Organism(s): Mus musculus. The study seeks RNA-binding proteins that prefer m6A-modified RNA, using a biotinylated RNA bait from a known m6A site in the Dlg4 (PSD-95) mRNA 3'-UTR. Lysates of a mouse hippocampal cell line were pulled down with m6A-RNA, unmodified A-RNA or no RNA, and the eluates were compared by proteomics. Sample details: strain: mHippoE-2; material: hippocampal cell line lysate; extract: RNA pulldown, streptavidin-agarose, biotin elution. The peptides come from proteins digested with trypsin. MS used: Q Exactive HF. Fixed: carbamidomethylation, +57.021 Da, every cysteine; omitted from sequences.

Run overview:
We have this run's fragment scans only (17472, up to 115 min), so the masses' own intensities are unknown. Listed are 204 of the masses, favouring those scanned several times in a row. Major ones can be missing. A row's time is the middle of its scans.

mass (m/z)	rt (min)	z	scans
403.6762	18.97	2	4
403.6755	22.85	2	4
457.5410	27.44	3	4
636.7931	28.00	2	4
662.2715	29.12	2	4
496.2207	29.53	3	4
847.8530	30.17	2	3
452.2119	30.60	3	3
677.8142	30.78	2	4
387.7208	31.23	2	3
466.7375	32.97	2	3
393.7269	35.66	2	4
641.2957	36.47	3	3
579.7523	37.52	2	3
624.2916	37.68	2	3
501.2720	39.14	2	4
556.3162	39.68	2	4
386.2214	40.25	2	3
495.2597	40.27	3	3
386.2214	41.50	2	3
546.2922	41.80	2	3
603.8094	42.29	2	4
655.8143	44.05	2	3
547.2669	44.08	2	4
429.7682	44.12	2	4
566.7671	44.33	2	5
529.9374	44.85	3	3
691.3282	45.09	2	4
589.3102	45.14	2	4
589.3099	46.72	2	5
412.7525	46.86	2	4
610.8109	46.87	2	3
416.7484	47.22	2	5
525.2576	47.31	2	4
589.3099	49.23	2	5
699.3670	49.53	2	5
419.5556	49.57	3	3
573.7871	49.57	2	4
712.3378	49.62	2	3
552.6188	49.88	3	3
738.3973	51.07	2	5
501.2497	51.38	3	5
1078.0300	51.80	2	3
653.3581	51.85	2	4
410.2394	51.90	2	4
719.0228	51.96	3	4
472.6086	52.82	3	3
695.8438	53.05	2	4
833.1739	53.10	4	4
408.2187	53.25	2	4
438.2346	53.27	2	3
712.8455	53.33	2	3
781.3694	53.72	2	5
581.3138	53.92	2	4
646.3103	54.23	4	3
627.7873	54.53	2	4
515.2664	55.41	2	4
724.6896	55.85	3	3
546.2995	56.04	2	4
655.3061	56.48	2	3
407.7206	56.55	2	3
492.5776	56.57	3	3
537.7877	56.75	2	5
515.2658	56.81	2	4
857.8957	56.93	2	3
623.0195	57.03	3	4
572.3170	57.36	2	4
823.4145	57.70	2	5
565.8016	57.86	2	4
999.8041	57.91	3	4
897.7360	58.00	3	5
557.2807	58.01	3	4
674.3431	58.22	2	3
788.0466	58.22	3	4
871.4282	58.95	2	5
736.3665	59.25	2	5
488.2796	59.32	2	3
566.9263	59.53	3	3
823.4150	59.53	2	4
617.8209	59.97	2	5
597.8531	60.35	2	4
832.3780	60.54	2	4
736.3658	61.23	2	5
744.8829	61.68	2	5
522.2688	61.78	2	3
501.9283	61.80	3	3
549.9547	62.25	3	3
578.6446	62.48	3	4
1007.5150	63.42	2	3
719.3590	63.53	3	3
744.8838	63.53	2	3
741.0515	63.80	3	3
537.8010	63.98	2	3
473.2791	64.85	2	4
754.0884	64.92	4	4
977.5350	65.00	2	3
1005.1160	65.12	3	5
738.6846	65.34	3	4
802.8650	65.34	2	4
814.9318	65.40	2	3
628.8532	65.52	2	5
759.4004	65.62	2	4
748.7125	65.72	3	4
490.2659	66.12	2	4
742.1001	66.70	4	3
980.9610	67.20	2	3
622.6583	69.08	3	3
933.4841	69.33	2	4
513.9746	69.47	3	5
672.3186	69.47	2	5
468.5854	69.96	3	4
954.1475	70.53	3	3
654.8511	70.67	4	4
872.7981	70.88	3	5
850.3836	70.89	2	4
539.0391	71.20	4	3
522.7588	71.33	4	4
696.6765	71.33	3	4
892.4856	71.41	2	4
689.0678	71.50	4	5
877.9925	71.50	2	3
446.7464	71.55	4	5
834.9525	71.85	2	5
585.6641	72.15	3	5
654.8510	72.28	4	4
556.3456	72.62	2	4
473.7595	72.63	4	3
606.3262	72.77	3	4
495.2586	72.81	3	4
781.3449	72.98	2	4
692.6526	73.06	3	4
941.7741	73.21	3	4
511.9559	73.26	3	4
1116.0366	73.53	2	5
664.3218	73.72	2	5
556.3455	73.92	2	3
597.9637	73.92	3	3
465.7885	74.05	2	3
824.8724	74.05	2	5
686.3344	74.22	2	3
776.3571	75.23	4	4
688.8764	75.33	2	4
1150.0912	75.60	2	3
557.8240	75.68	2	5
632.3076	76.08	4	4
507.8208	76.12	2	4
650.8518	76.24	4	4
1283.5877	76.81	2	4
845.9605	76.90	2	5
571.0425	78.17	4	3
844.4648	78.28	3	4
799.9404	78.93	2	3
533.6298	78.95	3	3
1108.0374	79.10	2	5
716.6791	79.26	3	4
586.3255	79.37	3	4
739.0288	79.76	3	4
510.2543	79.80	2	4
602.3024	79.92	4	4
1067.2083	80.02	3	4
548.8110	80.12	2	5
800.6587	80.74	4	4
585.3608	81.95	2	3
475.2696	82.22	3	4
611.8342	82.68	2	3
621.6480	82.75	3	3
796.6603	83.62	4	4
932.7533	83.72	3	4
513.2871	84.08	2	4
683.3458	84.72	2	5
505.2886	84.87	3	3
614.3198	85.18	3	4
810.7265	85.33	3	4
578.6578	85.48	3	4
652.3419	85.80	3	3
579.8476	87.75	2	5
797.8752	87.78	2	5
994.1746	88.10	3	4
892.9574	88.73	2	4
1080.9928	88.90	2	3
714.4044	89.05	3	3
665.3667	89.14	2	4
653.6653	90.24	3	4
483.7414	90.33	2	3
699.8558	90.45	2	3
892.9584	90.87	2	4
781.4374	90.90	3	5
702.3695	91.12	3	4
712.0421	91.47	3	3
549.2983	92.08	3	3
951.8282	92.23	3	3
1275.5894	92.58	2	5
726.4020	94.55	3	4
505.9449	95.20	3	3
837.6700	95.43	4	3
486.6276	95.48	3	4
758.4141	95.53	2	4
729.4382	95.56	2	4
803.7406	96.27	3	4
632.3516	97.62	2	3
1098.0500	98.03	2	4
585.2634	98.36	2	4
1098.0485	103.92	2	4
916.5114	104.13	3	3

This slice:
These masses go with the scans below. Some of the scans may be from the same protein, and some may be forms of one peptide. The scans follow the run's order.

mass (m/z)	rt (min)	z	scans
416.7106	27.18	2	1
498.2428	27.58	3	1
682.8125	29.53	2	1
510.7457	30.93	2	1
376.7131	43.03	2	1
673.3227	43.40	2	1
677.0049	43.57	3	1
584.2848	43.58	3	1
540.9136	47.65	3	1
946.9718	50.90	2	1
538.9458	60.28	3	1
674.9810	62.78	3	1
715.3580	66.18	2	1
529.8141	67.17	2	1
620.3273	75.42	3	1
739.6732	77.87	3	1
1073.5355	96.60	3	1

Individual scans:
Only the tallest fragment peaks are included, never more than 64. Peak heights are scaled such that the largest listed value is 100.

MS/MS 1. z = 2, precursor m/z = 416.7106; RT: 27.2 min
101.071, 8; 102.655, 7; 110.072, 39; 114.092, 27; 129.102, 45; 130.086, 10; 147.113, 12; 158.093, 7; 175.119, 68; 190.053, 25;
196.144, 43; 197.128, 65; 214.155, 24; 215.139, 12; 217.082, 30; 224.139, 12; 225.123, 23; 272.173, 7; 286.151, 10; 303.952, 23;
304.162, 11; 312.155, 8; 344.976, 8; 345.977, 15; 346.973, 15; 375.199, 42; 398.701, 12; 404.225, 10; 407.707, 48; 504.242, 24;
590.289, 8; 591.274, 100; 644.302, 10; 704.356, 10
Assigned peaks: 175.119 is y1 +R, 304.162 is y2 +E, 375.199 is y3 +A, 504.242 is y4 +E, 591.274 is y5 +S, 704.356 is y6 +L, 158.093 is y1-17, 286.151 is y2-18, 224.139 is b2-18, 225.123 is b2-17, 312.155 is b3-17, 101.071 is a1, 214.155 is a2, 407.707 is prec-18^2, 217.082 is int. SE
Rank 1: QLSEAER
Match confidence: very high
Runners-up: none
From: Cullin-7 (Cul7, Q8VE73) (or a close relative)

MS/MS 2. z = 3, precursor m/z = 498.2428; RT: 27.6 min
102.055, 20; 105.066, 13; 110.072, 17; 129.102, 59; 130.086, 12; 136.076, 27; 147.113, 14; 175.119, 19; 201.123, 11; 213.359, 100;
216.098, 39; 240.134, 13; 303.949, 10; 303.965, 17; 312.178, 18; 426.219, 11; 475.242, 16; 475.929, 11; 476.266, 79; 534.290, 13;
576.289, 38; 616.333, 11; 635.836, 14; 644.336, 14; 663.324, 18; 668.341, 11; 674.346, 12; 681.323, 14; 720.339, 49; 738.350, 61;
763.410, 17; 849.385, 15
Assigned peaks: 175.119 is y1 +R, 312.178 is y2 +H, 475.242 is y3 +Y, 576.289 is y4 +T, 663.324 is y5 +S, 720.339 is y6 +G, 849.385 is y7 +E, 644.336 is b6, 102.055 is imm. E, 110.072 is imm. H, 136.076 is imm. Y
Rank 1: KNSSINEGSTYHR
Match confidence: very high
Runners-up: none
From: Protein phosphatase 1 regulatory subunit 12A (Ppp1r12a, Q9DBR7)

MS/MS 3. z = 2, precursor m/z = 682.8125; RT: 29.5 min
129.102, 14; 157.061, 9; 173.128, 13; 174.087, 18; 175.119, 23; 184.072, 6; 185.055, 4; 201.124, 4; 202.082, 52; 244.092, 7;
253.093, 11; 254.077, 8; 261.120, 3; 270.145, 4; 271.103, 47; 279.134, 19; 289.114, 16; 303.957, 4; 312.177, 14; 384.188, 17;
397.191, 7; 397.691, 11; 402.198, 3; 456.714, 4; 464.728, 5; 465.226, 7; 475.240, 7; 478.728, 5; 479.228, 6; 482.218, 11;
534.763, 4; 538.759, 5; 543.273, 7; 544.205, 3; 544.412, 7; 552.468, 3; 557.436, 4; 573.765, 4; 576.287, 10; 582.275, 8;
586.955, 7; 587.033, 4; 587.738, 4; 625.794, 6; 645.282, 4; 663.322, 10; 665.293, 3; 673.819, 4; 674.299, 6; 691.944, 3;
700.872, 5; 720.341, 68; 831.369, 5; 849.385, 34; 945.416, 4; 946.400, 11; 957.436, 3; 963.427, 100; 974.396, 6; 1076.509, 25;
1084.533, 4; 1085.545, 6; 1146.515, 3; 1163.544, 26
Compared with scan 2, the neutral mass is about 128.10 Da lighter. Recurring here: scan 2's y1, y2, y3, y4, y5, y6 and y7.
Assigned peaks: 175.119 is y1 +R, 312.177 is y2 +H, 475.240 is y3 +Y, 576.287 is y4 +T, 663.322 is y5 +S, 720.341 is y6 +G, 849.385 is y7 +E, 963.427 is y8 +N, 482.218 is y8^2, 1076.509 is y9 +I, 538.759 is y9^2, 1163.544 is y10 +S, 582.275 is y10^2, 625.794 is y11^2 +S, 202.082 is b2 +NS, 289.114 is b3 +S, 402.198 is b4 +I, 645.282 is b6 +NE, 831.369 is y7-18, 945.416 is y8-18, 946.400 is y8-17, 1146.515 is y10-17, 573.765 is y10-17^2, 184.072 is b2-18, 185.055 is b2-17, 271.103 is b3-18, 384.188 is b4-18, 174.087 is a2, 261.120 is a3, 674.299 is prec-17^2, 173.128 is int. SI-28, 201.124 is int. SI, 244.092 is int. NE
Rank 1: NSSINEGSTYHR
Match confidence: very high
Runners-up: none
From: Protein phosphatase 1 regulatory subunit 12A (Ppp1r12a, Q9DBR7)

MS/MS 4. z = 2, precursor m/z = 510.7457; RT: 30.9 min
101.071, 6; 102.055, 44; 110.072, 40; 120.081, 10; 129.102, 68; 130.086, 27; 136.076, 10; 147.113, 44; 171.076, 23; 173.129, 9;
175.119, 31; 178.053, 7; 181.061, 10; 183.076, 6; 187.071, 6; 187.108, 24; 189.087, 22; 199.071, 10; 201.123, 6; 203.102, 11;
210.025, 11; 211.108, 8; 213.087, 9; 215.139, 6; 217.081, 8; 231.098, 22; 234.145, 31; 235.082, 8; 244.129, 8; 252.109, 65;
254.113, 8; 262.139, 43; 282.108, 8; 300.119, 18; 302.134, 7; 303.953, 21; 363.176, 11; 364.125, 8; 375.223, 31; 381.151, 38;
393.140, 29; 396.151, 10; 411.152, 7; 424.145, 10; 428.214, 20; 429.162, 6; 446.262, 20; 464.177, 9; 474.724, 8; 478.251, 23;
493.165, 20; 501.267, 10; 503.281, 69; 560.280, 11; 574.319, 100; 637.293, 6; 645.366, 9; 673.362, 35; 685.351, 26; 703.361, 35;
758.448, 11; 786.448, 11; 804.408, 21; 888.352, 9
Assigned peaks: 147.113 is y1 +K, 262.139 is y2 +D, 375.223 is y3 +L, 446.262 is y4 +A, 503.281 is y5 +G, 574.319 is y6 +A, 703.361 is y7 +E, 804.408 is y8 +T, 217.081 is b2 +ES, 129.102 is y1-18, 130.086 is y1-17, 244.129 is y2-18, 685.351 is y7-18, 199.071 is b2-18, 300.119 is b3-18, 429.162 is b4-18, 102.055 is a1, 189.087 is a2, 203.102 is int. TE-28, 213.087 is int. TE-18, 231.098 is int. TE, 302.134 is int. TEA
Rank 1: ESTEAGALDK
Match confidence: very high
Runners-up: none
From: Cullin-7 (Cul7, Q8VE73)

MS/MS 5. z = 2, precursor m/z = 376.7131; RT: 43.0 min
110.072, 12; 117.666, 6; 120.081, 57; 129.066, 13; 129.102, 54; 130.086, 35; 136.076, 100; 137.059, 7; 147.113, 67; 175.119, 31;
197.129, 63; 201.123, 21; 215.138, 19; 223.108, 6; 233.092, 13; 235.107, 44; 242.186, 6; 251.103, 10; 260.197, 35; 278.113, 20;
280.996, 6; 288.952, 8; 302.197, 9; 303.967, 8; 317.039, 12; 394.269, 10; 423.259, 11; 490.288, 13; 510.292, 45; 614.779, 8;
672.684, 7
Assigned peaks: none made
Rank 1: unidentified

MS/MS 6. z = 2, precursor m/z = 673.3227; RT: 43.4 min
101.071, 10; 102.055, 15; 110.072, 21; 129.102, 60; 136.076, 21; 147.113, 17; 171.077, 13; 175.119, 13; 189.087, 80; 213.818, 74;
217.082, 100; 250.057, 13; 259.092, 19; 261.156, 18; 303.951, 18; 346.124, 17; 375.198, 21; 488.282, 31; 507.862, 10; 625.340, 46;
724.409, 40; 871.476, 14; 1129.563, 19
Assigned peaks: 147.113 is y1 +K, 261.156 is y2 +N, 375.198 is y3 +N, 488.282 is y4 +I, 625.340 is y5 +H, 724.409 is y6 +V, 871.476 is y7 +F, 1129.563 is y9 +EE, 217.082 is b2 +SE, 346.124 is b3 +E, 129.102 is y1-18, 189.087 is a2, 259.092 is int. EE, 102.055 is imm. E, 110.072 is imm. H
Rank 1: SEEEFVHINNK
Match confidence: very high
Runners-up: none
From: Lysine--tRNA ligase (Kars1, Q99MN1)

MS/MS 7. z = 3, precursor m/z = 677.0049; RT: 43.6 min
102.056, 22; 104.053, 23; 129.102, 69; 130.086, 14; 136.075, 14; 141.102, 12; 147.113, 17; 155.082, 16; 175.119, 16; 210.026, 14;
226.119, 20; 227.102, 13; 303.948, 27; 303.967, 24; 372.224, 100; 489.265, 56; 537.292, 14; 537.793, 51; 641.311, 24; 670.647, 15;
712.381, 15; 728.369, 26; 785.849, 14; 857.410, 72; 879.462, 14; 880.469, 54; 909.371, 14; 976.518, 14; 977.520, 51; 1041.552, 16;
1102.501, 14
Assigned peaks: 147.113 is y1 +K, 372.224 is y3 +PQ, 728.369 is y6 +NNQ, 857.410 is y7 +E, 1102.501 is y9 +NM, 1041.552 is b10, 129.102 is y1-18, 130.086 is y1-17, 102.056 is imm. E, 104.053 is imm. M
Rank 1: KSPLIESTANMENNQPQK
Match confidence: high
Runners-up: none
From: Protein phosphatase 1 regulatory subunit 12A (Ppp1r12a, Q9DBR7)

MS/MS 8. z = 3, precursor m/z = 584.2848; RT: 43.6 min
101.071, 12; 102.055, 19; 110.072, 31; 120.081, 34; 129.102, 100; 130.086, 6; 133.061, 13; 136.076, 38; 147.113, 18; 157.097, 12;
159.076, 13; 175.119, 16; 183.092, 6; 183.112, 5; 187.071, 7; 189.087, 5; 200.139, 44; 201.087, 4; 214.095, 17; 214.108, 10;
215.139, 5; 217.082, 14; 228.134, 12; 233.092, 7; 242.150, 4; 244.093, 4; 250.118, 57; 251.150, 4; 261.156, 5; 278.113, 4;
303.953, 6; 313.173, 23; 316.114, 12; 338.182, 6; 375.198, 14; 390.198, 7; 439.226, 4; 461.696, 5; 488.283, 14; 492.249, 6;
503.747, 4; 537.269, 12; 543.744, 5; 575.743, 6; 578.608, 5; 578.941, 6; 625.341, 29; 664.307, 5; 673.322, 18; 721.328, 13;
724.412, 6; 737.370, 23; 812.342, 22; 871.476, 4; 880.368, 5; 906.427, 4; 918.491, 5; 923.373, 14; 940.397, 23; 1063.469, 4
Relative to scan 6, the neutral mass is about 405.20 Da heavier. Shared peaks include that scan's y1, y2, y3, y4, y5, y6 and y7.
Assigned peaks: 147.113 is y1 +K, 261.156 is y2 +N, 375.198 is y3 +N, 488.283 is y4 +I, 625.341 is y5 +H, 313.173 is y5^2, 724.412 is y6 +V, 871.476 is y7 +F, 673.322 is y11^2, 737.370 is y12^2 +K, 278.113 is b2 +NY, 880.368 is b7, 129.102 is y1-18, 130.086 is y1-17, 492.249 is y8-17^2, 250.118 is a2, 578.608 is prec-17^3, 189.087 is int. SE-28, 200.139 is int. IN-28, 217.082 is int. SE, 228.134 is int. IN, 251.150 is int. HI, 102.055 is imm. E, 110.072 is imm. H, 120.081 is imm. F, 136.076 is imm. Y, 578.941 is prec-17^3 isotope
Rank 1: NYKSEEEFVHINNK
Match confidence: very high
Runners-up: none
From: Lysine--tRNA ligase (Kars1, Q99MN1)

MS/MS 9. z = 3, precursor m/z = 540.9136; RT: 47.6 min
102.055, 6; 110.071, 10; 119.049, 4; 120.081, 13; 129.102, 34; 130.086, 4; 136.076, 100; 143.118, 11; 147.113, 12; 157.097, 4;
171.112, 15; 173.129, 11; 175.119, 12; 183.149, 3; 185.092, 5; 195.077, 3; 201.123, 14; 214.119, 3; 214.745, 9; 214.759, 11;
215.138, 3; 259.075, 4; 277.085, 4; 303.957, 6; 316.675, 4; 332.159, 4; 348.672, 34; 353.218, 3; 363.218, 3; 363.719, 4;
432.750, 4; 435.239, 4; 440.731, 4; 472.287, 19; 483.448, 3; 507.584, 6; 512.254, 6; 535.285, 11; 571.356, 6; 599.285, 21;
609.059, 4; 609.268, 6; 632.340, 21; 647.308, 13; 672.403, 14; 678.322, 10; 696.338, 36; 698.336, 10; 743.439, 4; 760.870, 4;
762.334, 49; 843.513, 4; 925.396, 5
Assigned peaks: 147.113 is y1 +K, 512.254 is y4 +FM[+15.9949]A, 599.285 is y5 +S, 696.338 is y6 +P, 348.672 is y6^2, 647.308 is b5, 762.334 is b6 +D, 925.396 is b7 +Y, 129.102 is y1-18, 130.086 is y1-17, 201.123 is y2-17, 535.285 is y5-64, 632.340 is y6-64, 678.322 is y6-18, 316.675 is y6-64^2, 353.218 is b3-18, 698.336 is b6-64, 157.097 is int. PS-28, 185.092 is int. PS, 259.075 is int. EM[+15.9949]-18, 277.085 is int. EM[+15.9949], 332.159 is int. PSF, 102.055 is imm. E, 120.081 is imm. F, 136.076 is imm. Y
Rank 1: KLEM[+15.9949]EDYPSFM[+15.9949]AK
Match confidence: very high
Runners-up: none
From: Protein AATF (Aatf, Q9JKX4)

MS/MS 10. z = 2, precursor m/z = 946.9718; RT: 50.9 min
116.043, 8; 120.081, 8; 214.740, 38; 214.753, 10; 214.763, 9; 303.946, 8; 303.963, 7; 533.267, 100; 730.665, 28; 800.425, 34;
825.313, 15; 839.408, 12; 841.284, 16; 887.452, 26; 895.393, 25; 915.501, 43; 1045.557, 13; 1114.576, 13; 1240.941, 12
Assigned peaks: 533.267 is y5, 800.425 is y8 +PAV, 887.452 is y9 +S, 1114.576 is y11 +VQ, 120.081 is imm. F
Rank 1: FLQSSSEVQSPAVPSSSR
Match confidence: low
Runners-up: none
From: Protein MCM10 homolog (Mcm10, Q0VBD2), if the peptide is right

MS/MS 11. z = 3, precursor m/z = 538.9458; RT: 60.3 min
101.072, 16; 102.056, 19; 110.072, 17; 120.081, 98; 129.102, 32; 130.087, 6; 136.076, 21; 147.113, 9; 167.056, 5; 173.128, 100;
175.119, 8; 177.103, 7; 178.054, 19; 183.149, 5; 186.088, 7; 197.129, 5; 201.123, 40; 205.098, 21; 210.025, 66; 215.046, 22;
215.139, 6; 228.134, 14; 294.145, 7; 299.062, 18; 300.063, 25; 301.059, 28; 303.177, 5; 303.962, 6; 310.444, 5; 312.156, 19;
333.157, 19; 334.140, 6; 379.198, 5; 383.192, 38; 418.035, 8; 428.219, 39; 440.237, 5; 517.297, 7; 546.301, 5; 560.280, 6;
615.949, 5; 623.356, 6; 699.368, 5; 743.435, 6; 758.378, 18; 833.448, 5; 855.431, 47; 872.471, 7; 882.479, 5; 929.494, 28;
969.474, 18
Assigned peaks: 147.113 is y1 +K, 546.301 is y5, 758.378 is y7 +PD, 855.431 is y8 +P, 428.219 is y8^2, 969.474 is y9 +N, 201.123 is b2 +SL, 129.102 is y1-18, 130.087 is y1-17, 173.128 is a2, 177.103 is int. FG-28, 186.088 is int. GQ, 205.098 is int. FG, 228.134 is int. LN, 333.157 is int. FGQ, 101.072 is imm. Q, 120.081 is imm. F
Rank 1: SLFGQLNPPDADRGK
Match confidence: high
Runners-up: none
From: Protein AATF (Aatf, Q9JKX4)

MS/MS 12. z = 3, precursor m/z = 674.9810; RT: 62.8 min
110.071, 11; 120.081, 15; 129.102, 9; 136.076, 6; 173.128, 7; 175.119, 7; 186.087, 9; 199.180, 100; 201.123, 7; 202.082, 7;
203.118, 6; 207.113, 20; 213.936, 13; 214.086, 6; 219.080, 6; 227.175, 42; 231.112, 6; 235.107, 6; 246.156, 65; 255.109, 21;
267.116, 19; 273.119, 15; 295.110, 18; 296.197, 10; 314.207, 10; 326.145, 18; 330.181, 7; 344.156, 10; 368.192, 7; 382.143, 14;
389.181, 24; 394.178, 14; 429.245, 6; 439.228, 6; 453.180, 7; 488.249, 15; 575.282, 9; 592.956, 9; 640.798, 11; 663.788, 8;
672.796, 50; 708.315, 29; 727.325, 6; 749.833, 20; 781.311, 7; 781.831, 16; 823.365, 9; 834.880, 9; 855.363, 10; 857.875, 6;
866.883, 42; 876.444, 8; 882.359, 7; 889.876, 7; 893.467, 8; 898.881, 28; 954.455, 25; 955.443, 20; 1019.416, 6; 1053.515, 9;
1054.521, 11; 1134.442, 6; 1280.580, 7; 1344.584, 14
Assigned peaks: 175.119 is y1 +R, 246.156 is y2 +A, 781.311 is y7, 882.359 is y8 +T, 1019.416 is y9 +H, 1134.442 is y10 +D, 1344.584 is y12 +PI, 672.796 is y12^2, 708.315 is y13^2 +A, 781.831 is y14^2 +M[+15.9949], 855.363 is y15^2 +F, 898.881 is y16^2 +S, 227.175 is b2 +LL, 314.207 is b3 +S, 344.156 is y3-17, 273.119 is y5-18^2, 1280.580 is y12-64, 640.798 is y12-64^2, 663.788 is y12-18^2, 749.833 is y14-64^2, 823.365 is y15-64^2, 866.883 is y16-64^2, 889.876 is y16-18^2, 296.197 is b3-18, 199.180 is a2, 173.128 is int. LS-28, 201.123 is int. LS, 207.113 is int. SF-28, 219.080 is int. M[+15.9949]A, 235.107 is int. SF, 267.116 is int. FM[+15.9949]-28, 295.110 is int. FM[+15.9949], 382.143 is int. SFM[+15.9949], 453.180 is int. SFM[+15.9949]A, 110.071 is imm. H, 120.081 is imm. F
Rank 1: LLSFM[+15.9949]APIDHTAM[+15.9949]SDDAR
Match confidence: very high
Runners-up: none
From: Protein AATF (Aatf, Q9JKX4)

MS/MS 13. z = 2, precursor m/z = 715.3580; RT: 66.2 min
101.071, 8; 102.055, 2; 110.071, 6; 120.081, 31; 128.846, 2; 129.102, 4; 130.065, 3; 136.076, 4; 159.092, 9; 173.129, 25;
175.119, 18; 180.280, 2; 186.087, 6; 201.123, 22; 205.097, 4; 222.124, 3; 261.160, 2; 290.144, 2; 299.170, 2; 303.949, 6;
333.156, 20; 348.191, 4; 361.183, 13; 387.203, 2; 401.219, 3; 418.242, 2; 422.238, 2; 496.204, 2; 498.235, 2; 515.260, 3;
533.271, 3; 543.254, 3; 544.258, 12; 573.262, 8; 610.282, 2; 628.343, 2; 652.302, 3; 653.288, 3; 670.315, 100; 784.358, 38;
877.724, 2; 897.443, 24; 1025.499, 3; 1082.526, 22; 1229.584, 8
Compared with scan 11, the neutral mass is about 185.11 Da lighter. Shared peaks include that scan's b2. Moved by the same mass: scan 11's y5 to 361.183 (y3 here), y7 to 573.262 (y5 here), y8 to 670.315 (y6 here), y9 to 784.358 (y7 here).
Assigned peaks: 175.119 is y1 +R, 290.144 is y2 +D, 361.183 is y3 +A, 573.262 is y5 +PD, 670.315 is y6 +P, 784.358 is y7 +N, 897.443 is y8 +L, 1025.499 is y9 +Q, 1082.526 is y10 +G, 1229.584 is y11 +F, 201.123 is b2 +SL, 348.191 is b3 +F, 533.271 is b5 +GQ, 652.302 is y6-18, 653.288 is y6-17, 387.203 is b4-18, 515.260 is b5-18, 628.343 is b6-18, 173.129 is a2, 186.087 is int. GQ, 205.097 is int. FG, 261.160 is int. LF, 299.170 is int. GQL, 333.156 is int. FGQ, 422.238 is int. LNPP, 496.204 is int. PPDAD, 101.071 is imm. Q, 120.081 is imm. F
Rank 1: SLFGQLNPPDADR
Match confidence: very high
Runners-up: none
From: Protein AATF (Aatf, Q9JKX4)

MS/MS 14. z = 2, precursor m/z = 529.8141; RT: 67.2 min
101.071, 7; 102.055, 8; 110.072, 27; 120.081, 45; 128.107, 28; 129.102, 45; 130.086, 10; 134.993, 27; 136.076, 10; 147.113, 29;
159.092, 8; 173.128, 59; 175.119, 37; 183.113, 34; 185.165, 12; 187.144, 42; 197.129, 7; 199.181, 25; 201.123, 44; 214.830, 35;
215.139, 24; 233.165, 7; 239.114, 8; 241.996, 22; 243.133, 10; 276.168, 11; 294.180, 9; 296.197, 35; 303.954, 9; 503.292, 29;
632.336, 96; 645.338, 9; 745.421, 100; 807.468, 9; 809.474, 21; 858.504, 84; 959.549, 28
Assigned peaks: 175.119 is y1 +R, 276.168 is y2 +T, 503.292 is y4 +NL, 632.336 is y5 +E, 745.421 is y6 +L, 858.504 is y7 +L, 959.549 is y8 +T, 201.123 is b2 +VT, 183.113 is b2-18, 296.197 is b3-18, 173.128 is a2, 187.144 is int. TL-28, 197.129 is int. TL-18, 215.139 is int. TL, 243.133 is int. LE, 102.055 is imm. E
Rank 1: VTLLENLTR
Match confidence: very high
Runners-up: none
From: Cullin-7 (Cul7, Q8VE73) (or a close relative)

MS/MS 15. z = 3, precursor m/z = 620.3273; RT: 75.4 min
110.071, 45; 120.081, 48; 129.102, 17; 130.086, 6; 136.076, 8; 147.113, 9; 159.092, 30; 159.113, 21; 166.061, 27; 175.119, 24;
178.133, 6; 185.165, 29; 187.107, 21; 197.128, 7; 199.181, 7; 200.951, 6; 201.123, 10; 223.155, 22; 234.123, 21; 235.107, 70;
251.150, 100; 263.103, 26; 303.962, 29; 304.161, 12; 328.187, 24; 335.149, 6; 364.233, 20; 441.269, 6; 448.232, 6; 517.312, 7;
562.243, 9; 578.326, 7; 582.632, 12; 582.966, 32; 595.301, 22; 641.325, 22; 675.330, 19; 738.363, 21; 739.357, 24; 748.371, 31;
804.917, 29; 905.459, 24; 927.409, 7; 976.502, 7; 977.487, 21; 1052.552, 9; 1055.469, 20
Assigned peaks: 175.119 is y1 +R, 304.161 is y2 +E, 562.243 is y4 +EE, 675.330 is y5 +L, 927.409 is y7 +DH, 1055.469 is y8 +Q, 641.325 is y10^2 +LL, 748.371 is y12^2 +VD, 804.917 is y13^2 +I, 582.632 is y14^3 +H, 251.150 is b2 +LH, 364.233 is b3 +I, 578.326 is b5 +VD, 739.357 is y12-18^2, 223.155 is a2, 328.187 is int. IVD, 441.269 is int. IVDL, 110.071 is imm. H
Rank 1: LHIVDLLQDHLEEER
Match confidence: very high
Runners-up: none
From: Cullin-7 (Cul7, Q8VE73)

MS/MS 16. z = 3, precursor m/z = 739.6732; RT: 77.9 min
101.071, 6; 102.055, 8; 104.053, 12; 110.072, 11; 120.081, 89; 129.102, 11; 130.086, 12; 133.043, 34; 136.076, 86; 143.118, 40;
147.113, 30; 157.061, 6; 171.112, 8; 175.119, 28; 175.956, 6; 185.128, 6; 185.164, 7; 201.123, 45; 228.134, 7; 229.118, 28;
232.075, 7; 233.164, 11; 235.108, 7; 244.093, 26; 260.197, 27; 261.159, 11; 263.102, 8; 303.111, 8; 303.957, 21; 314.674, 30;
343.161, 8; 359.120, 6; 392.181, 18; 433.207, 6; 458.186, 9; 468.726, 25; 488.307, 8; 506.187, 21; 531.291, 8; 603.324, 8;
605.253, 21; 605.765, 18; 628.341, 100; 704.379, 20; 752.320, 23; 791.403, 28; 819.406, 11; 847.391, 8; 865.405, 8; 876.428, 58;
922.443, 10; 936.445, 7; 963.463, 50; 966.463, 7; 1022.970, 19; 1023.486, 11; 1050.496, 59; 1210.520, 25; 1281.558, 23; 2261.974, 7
Assigned peaks: 147.113 is y1 +K, 260.197 is y2 +L, 488.307 is y4 +EV, 704.379 is y6 +TD, 819.406 is y7 +D, 876.428 is y8 +G, 963.463 is y9 +S, 1050.496 is y10 +S, 1210.520 is y11 +C, 605.765 is y11^2, 1281.558 is y12 +A, 263.102 is b2 +FD, 506.187 is b5 +DGA, 605.253 is b6 +V, 752.320 is b7 +F, 865.405 is b8 +L, 936.445 is b9 +A, 129.102 is y1-18, 130.086 is y1-17, 847.391 is b8-18, 235.108 is a2, 143.118 is int. AV-28, 171.112 is int. AV, 185.128 is int. LA, 228.134 is int. GAV, 232.075 is int. AC, 233.164 is int. FL-28, 244.093 is int. DGA, 261.159 is int. FL, 303.111 is int. AAC, 343.161 is int. DGAV, 359.120 is int. DDGA, 102.055 is imm. E, 120.081 is imm. F, 133.043 is imm. C(cam)
Rank 1: FDDGAVFLAACSSGDTDEVLK
Match confidence: very high
Runners-up: none
From: Protein phosphatase 1 regulatory subunit 12A (Ppp1r12a, Q9DBR7)
Looks chimeric with: DLYANTVLSGGTTMYPGIADR (3+), giving 175.119 is y1, 229.118 is b2, 392.181 is b3, 531.291 is y5, 628.341 is y6, 791.403 is y7, 922.443 is y8, 1023.486 is y9

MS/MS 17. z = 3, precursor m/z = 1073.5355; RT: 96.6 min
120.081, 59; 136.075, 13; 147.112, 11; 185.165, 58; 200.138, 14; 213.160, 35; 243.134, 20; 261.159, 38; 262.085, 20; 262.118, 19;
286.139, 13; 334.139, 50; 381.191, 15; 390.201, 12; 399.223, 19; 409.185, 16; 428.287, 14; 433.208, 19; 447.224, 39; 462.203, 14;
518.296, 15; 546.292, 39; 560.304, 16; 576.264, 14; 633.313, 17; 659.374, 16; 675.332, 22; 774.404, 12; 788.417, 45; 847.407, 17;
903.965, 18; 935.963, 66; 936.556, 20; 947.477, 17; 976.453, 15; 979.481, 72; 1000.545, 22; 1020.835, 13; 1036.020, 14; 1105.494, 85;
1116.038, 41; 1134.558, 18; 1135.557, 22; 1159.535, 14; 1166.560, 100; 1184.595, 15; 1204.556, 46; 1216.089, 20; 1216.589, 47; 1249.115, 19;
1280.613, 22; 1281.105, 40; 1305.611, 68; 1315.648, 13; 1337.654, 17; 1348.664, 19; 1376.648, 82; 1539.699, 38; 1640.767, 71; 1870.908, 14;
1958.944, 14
Assigned peaks: 147.112 is y1 +K, 428.287 is y4 +PLA, 1000.545 is y9, 1870.908 is y16, 935.963 is y16^2, 979.481 is y17^2 +S, 1036.020 is y18^2 +I, 1116.038 is y19^2 +C, 1166.560 is y20^2 +T, 1216.089 is y21^2 +V, 1280.613 is y22^2 +E, 213.160 is b2 +LV, 399.223 is b4 +GE, 546.292 is b5 +F, 659.374 is b6 +L, 788.417 is b7 +E, 200.138 is y2-18, 936.556 is y9-64, 560.304 is y10-18^2, 1348.664 is y12-64, 903.965 is y16-64^2, 947.477 is y17-64^2, 1134.558 is y20-64^2, 185.165 is a2, 518.296 is a5, 286.139 is int. VGE, 334.139 is int. GEF, 390.201 is int. EFL, 433.208 is int. VGEF, 447.224 is int. GEFL, 462.203 is int. TCIS, 120.081 is imm. F, 1216.589 is y21^2 isotope, 1281.105 is y22^2 isotope
Rank 1: LVGEFLEVTCISPTFICDHPQIM[+15.9949]SPLAK
Match confidence: high
Runners-up: none
From: Lysine--tRNA ligase (Kars1, Q99MN1)

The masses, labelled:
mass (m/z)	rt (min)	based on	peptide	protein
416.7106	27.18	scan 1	QLSEAER	Cul7 (or a close relative)
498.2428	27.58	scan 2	KNSSINEGSTYHR	Ppp1r12a
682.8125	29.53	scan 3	NSSINEGSTYHR	Ppp1r12a
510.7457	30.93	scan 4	ESTEAGALDK	Cul7
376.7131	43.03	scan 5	not assigned	-
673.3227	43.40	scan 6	SEEEFVHINNK	Kars1
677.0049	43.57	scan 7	KSPLIESTANMENNQPQK	Ppp1r12a
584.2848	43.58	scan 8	NYKSEEEFVHINNK	Kars1
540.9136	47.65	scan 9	KLEM[+15.9949]EDYPSFM[+15.9949]AK	Aatf
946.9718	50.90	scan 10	FLQSSSEVQSPAVPSSSR (uncertain)	Mcm10, if the peptide is right
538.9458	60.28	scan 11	SLFGQLNPPDADRGK	Aatf
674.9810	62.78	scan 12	LLSFM[+15.9949]APIDHTAM[+15.9949]SDDAR	Aatf
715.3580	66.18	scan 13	SLFGQLNPPDADR	Aatf
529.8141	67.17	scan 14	VTLLENLTR	Cul7 (or a close relative)
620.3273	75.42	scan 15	LHIVDLLQDHLEEER	Cul7
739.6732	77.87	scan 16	FDDGAVFLAACSSGDTDEVLK	Ppp1r12a
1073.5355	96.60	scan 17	LVGEFLEVTCISPTFICDHPQIM[+15.9949]SPLAK	Kars1

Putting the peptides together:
- Scans 1, 4, 14 and 15: 4 peptides of Cullin-7 (Cul7, Q8VE73). These scans cover residues 93-102, 492-513 and 911-919 of its 1689 residues. 2 of the peptides could also come from a close relative.
- Scans 2, 3, 7 and 16: 4 peptides of Protein phosphatase 1 regulatory subunit 12A (Ppp1r12a, Q9DBR7). These scans cover residues 38-58, 298-315 and 539-551 of its 1029 residues.
- Scans 6, 8 and 17: 3 peptides of Lysine--tRNA ligase (Kars1, Q99MN1). These scans cover residues 160-173 and 445-472 of its 595 residues.
- Scans 9, 11, 12 and 13: 4 peptides of Protein AATF (Aatf, Q9JKX4). These scans cover residues 308-320, 489-506 and 512-526 of its 526 residues.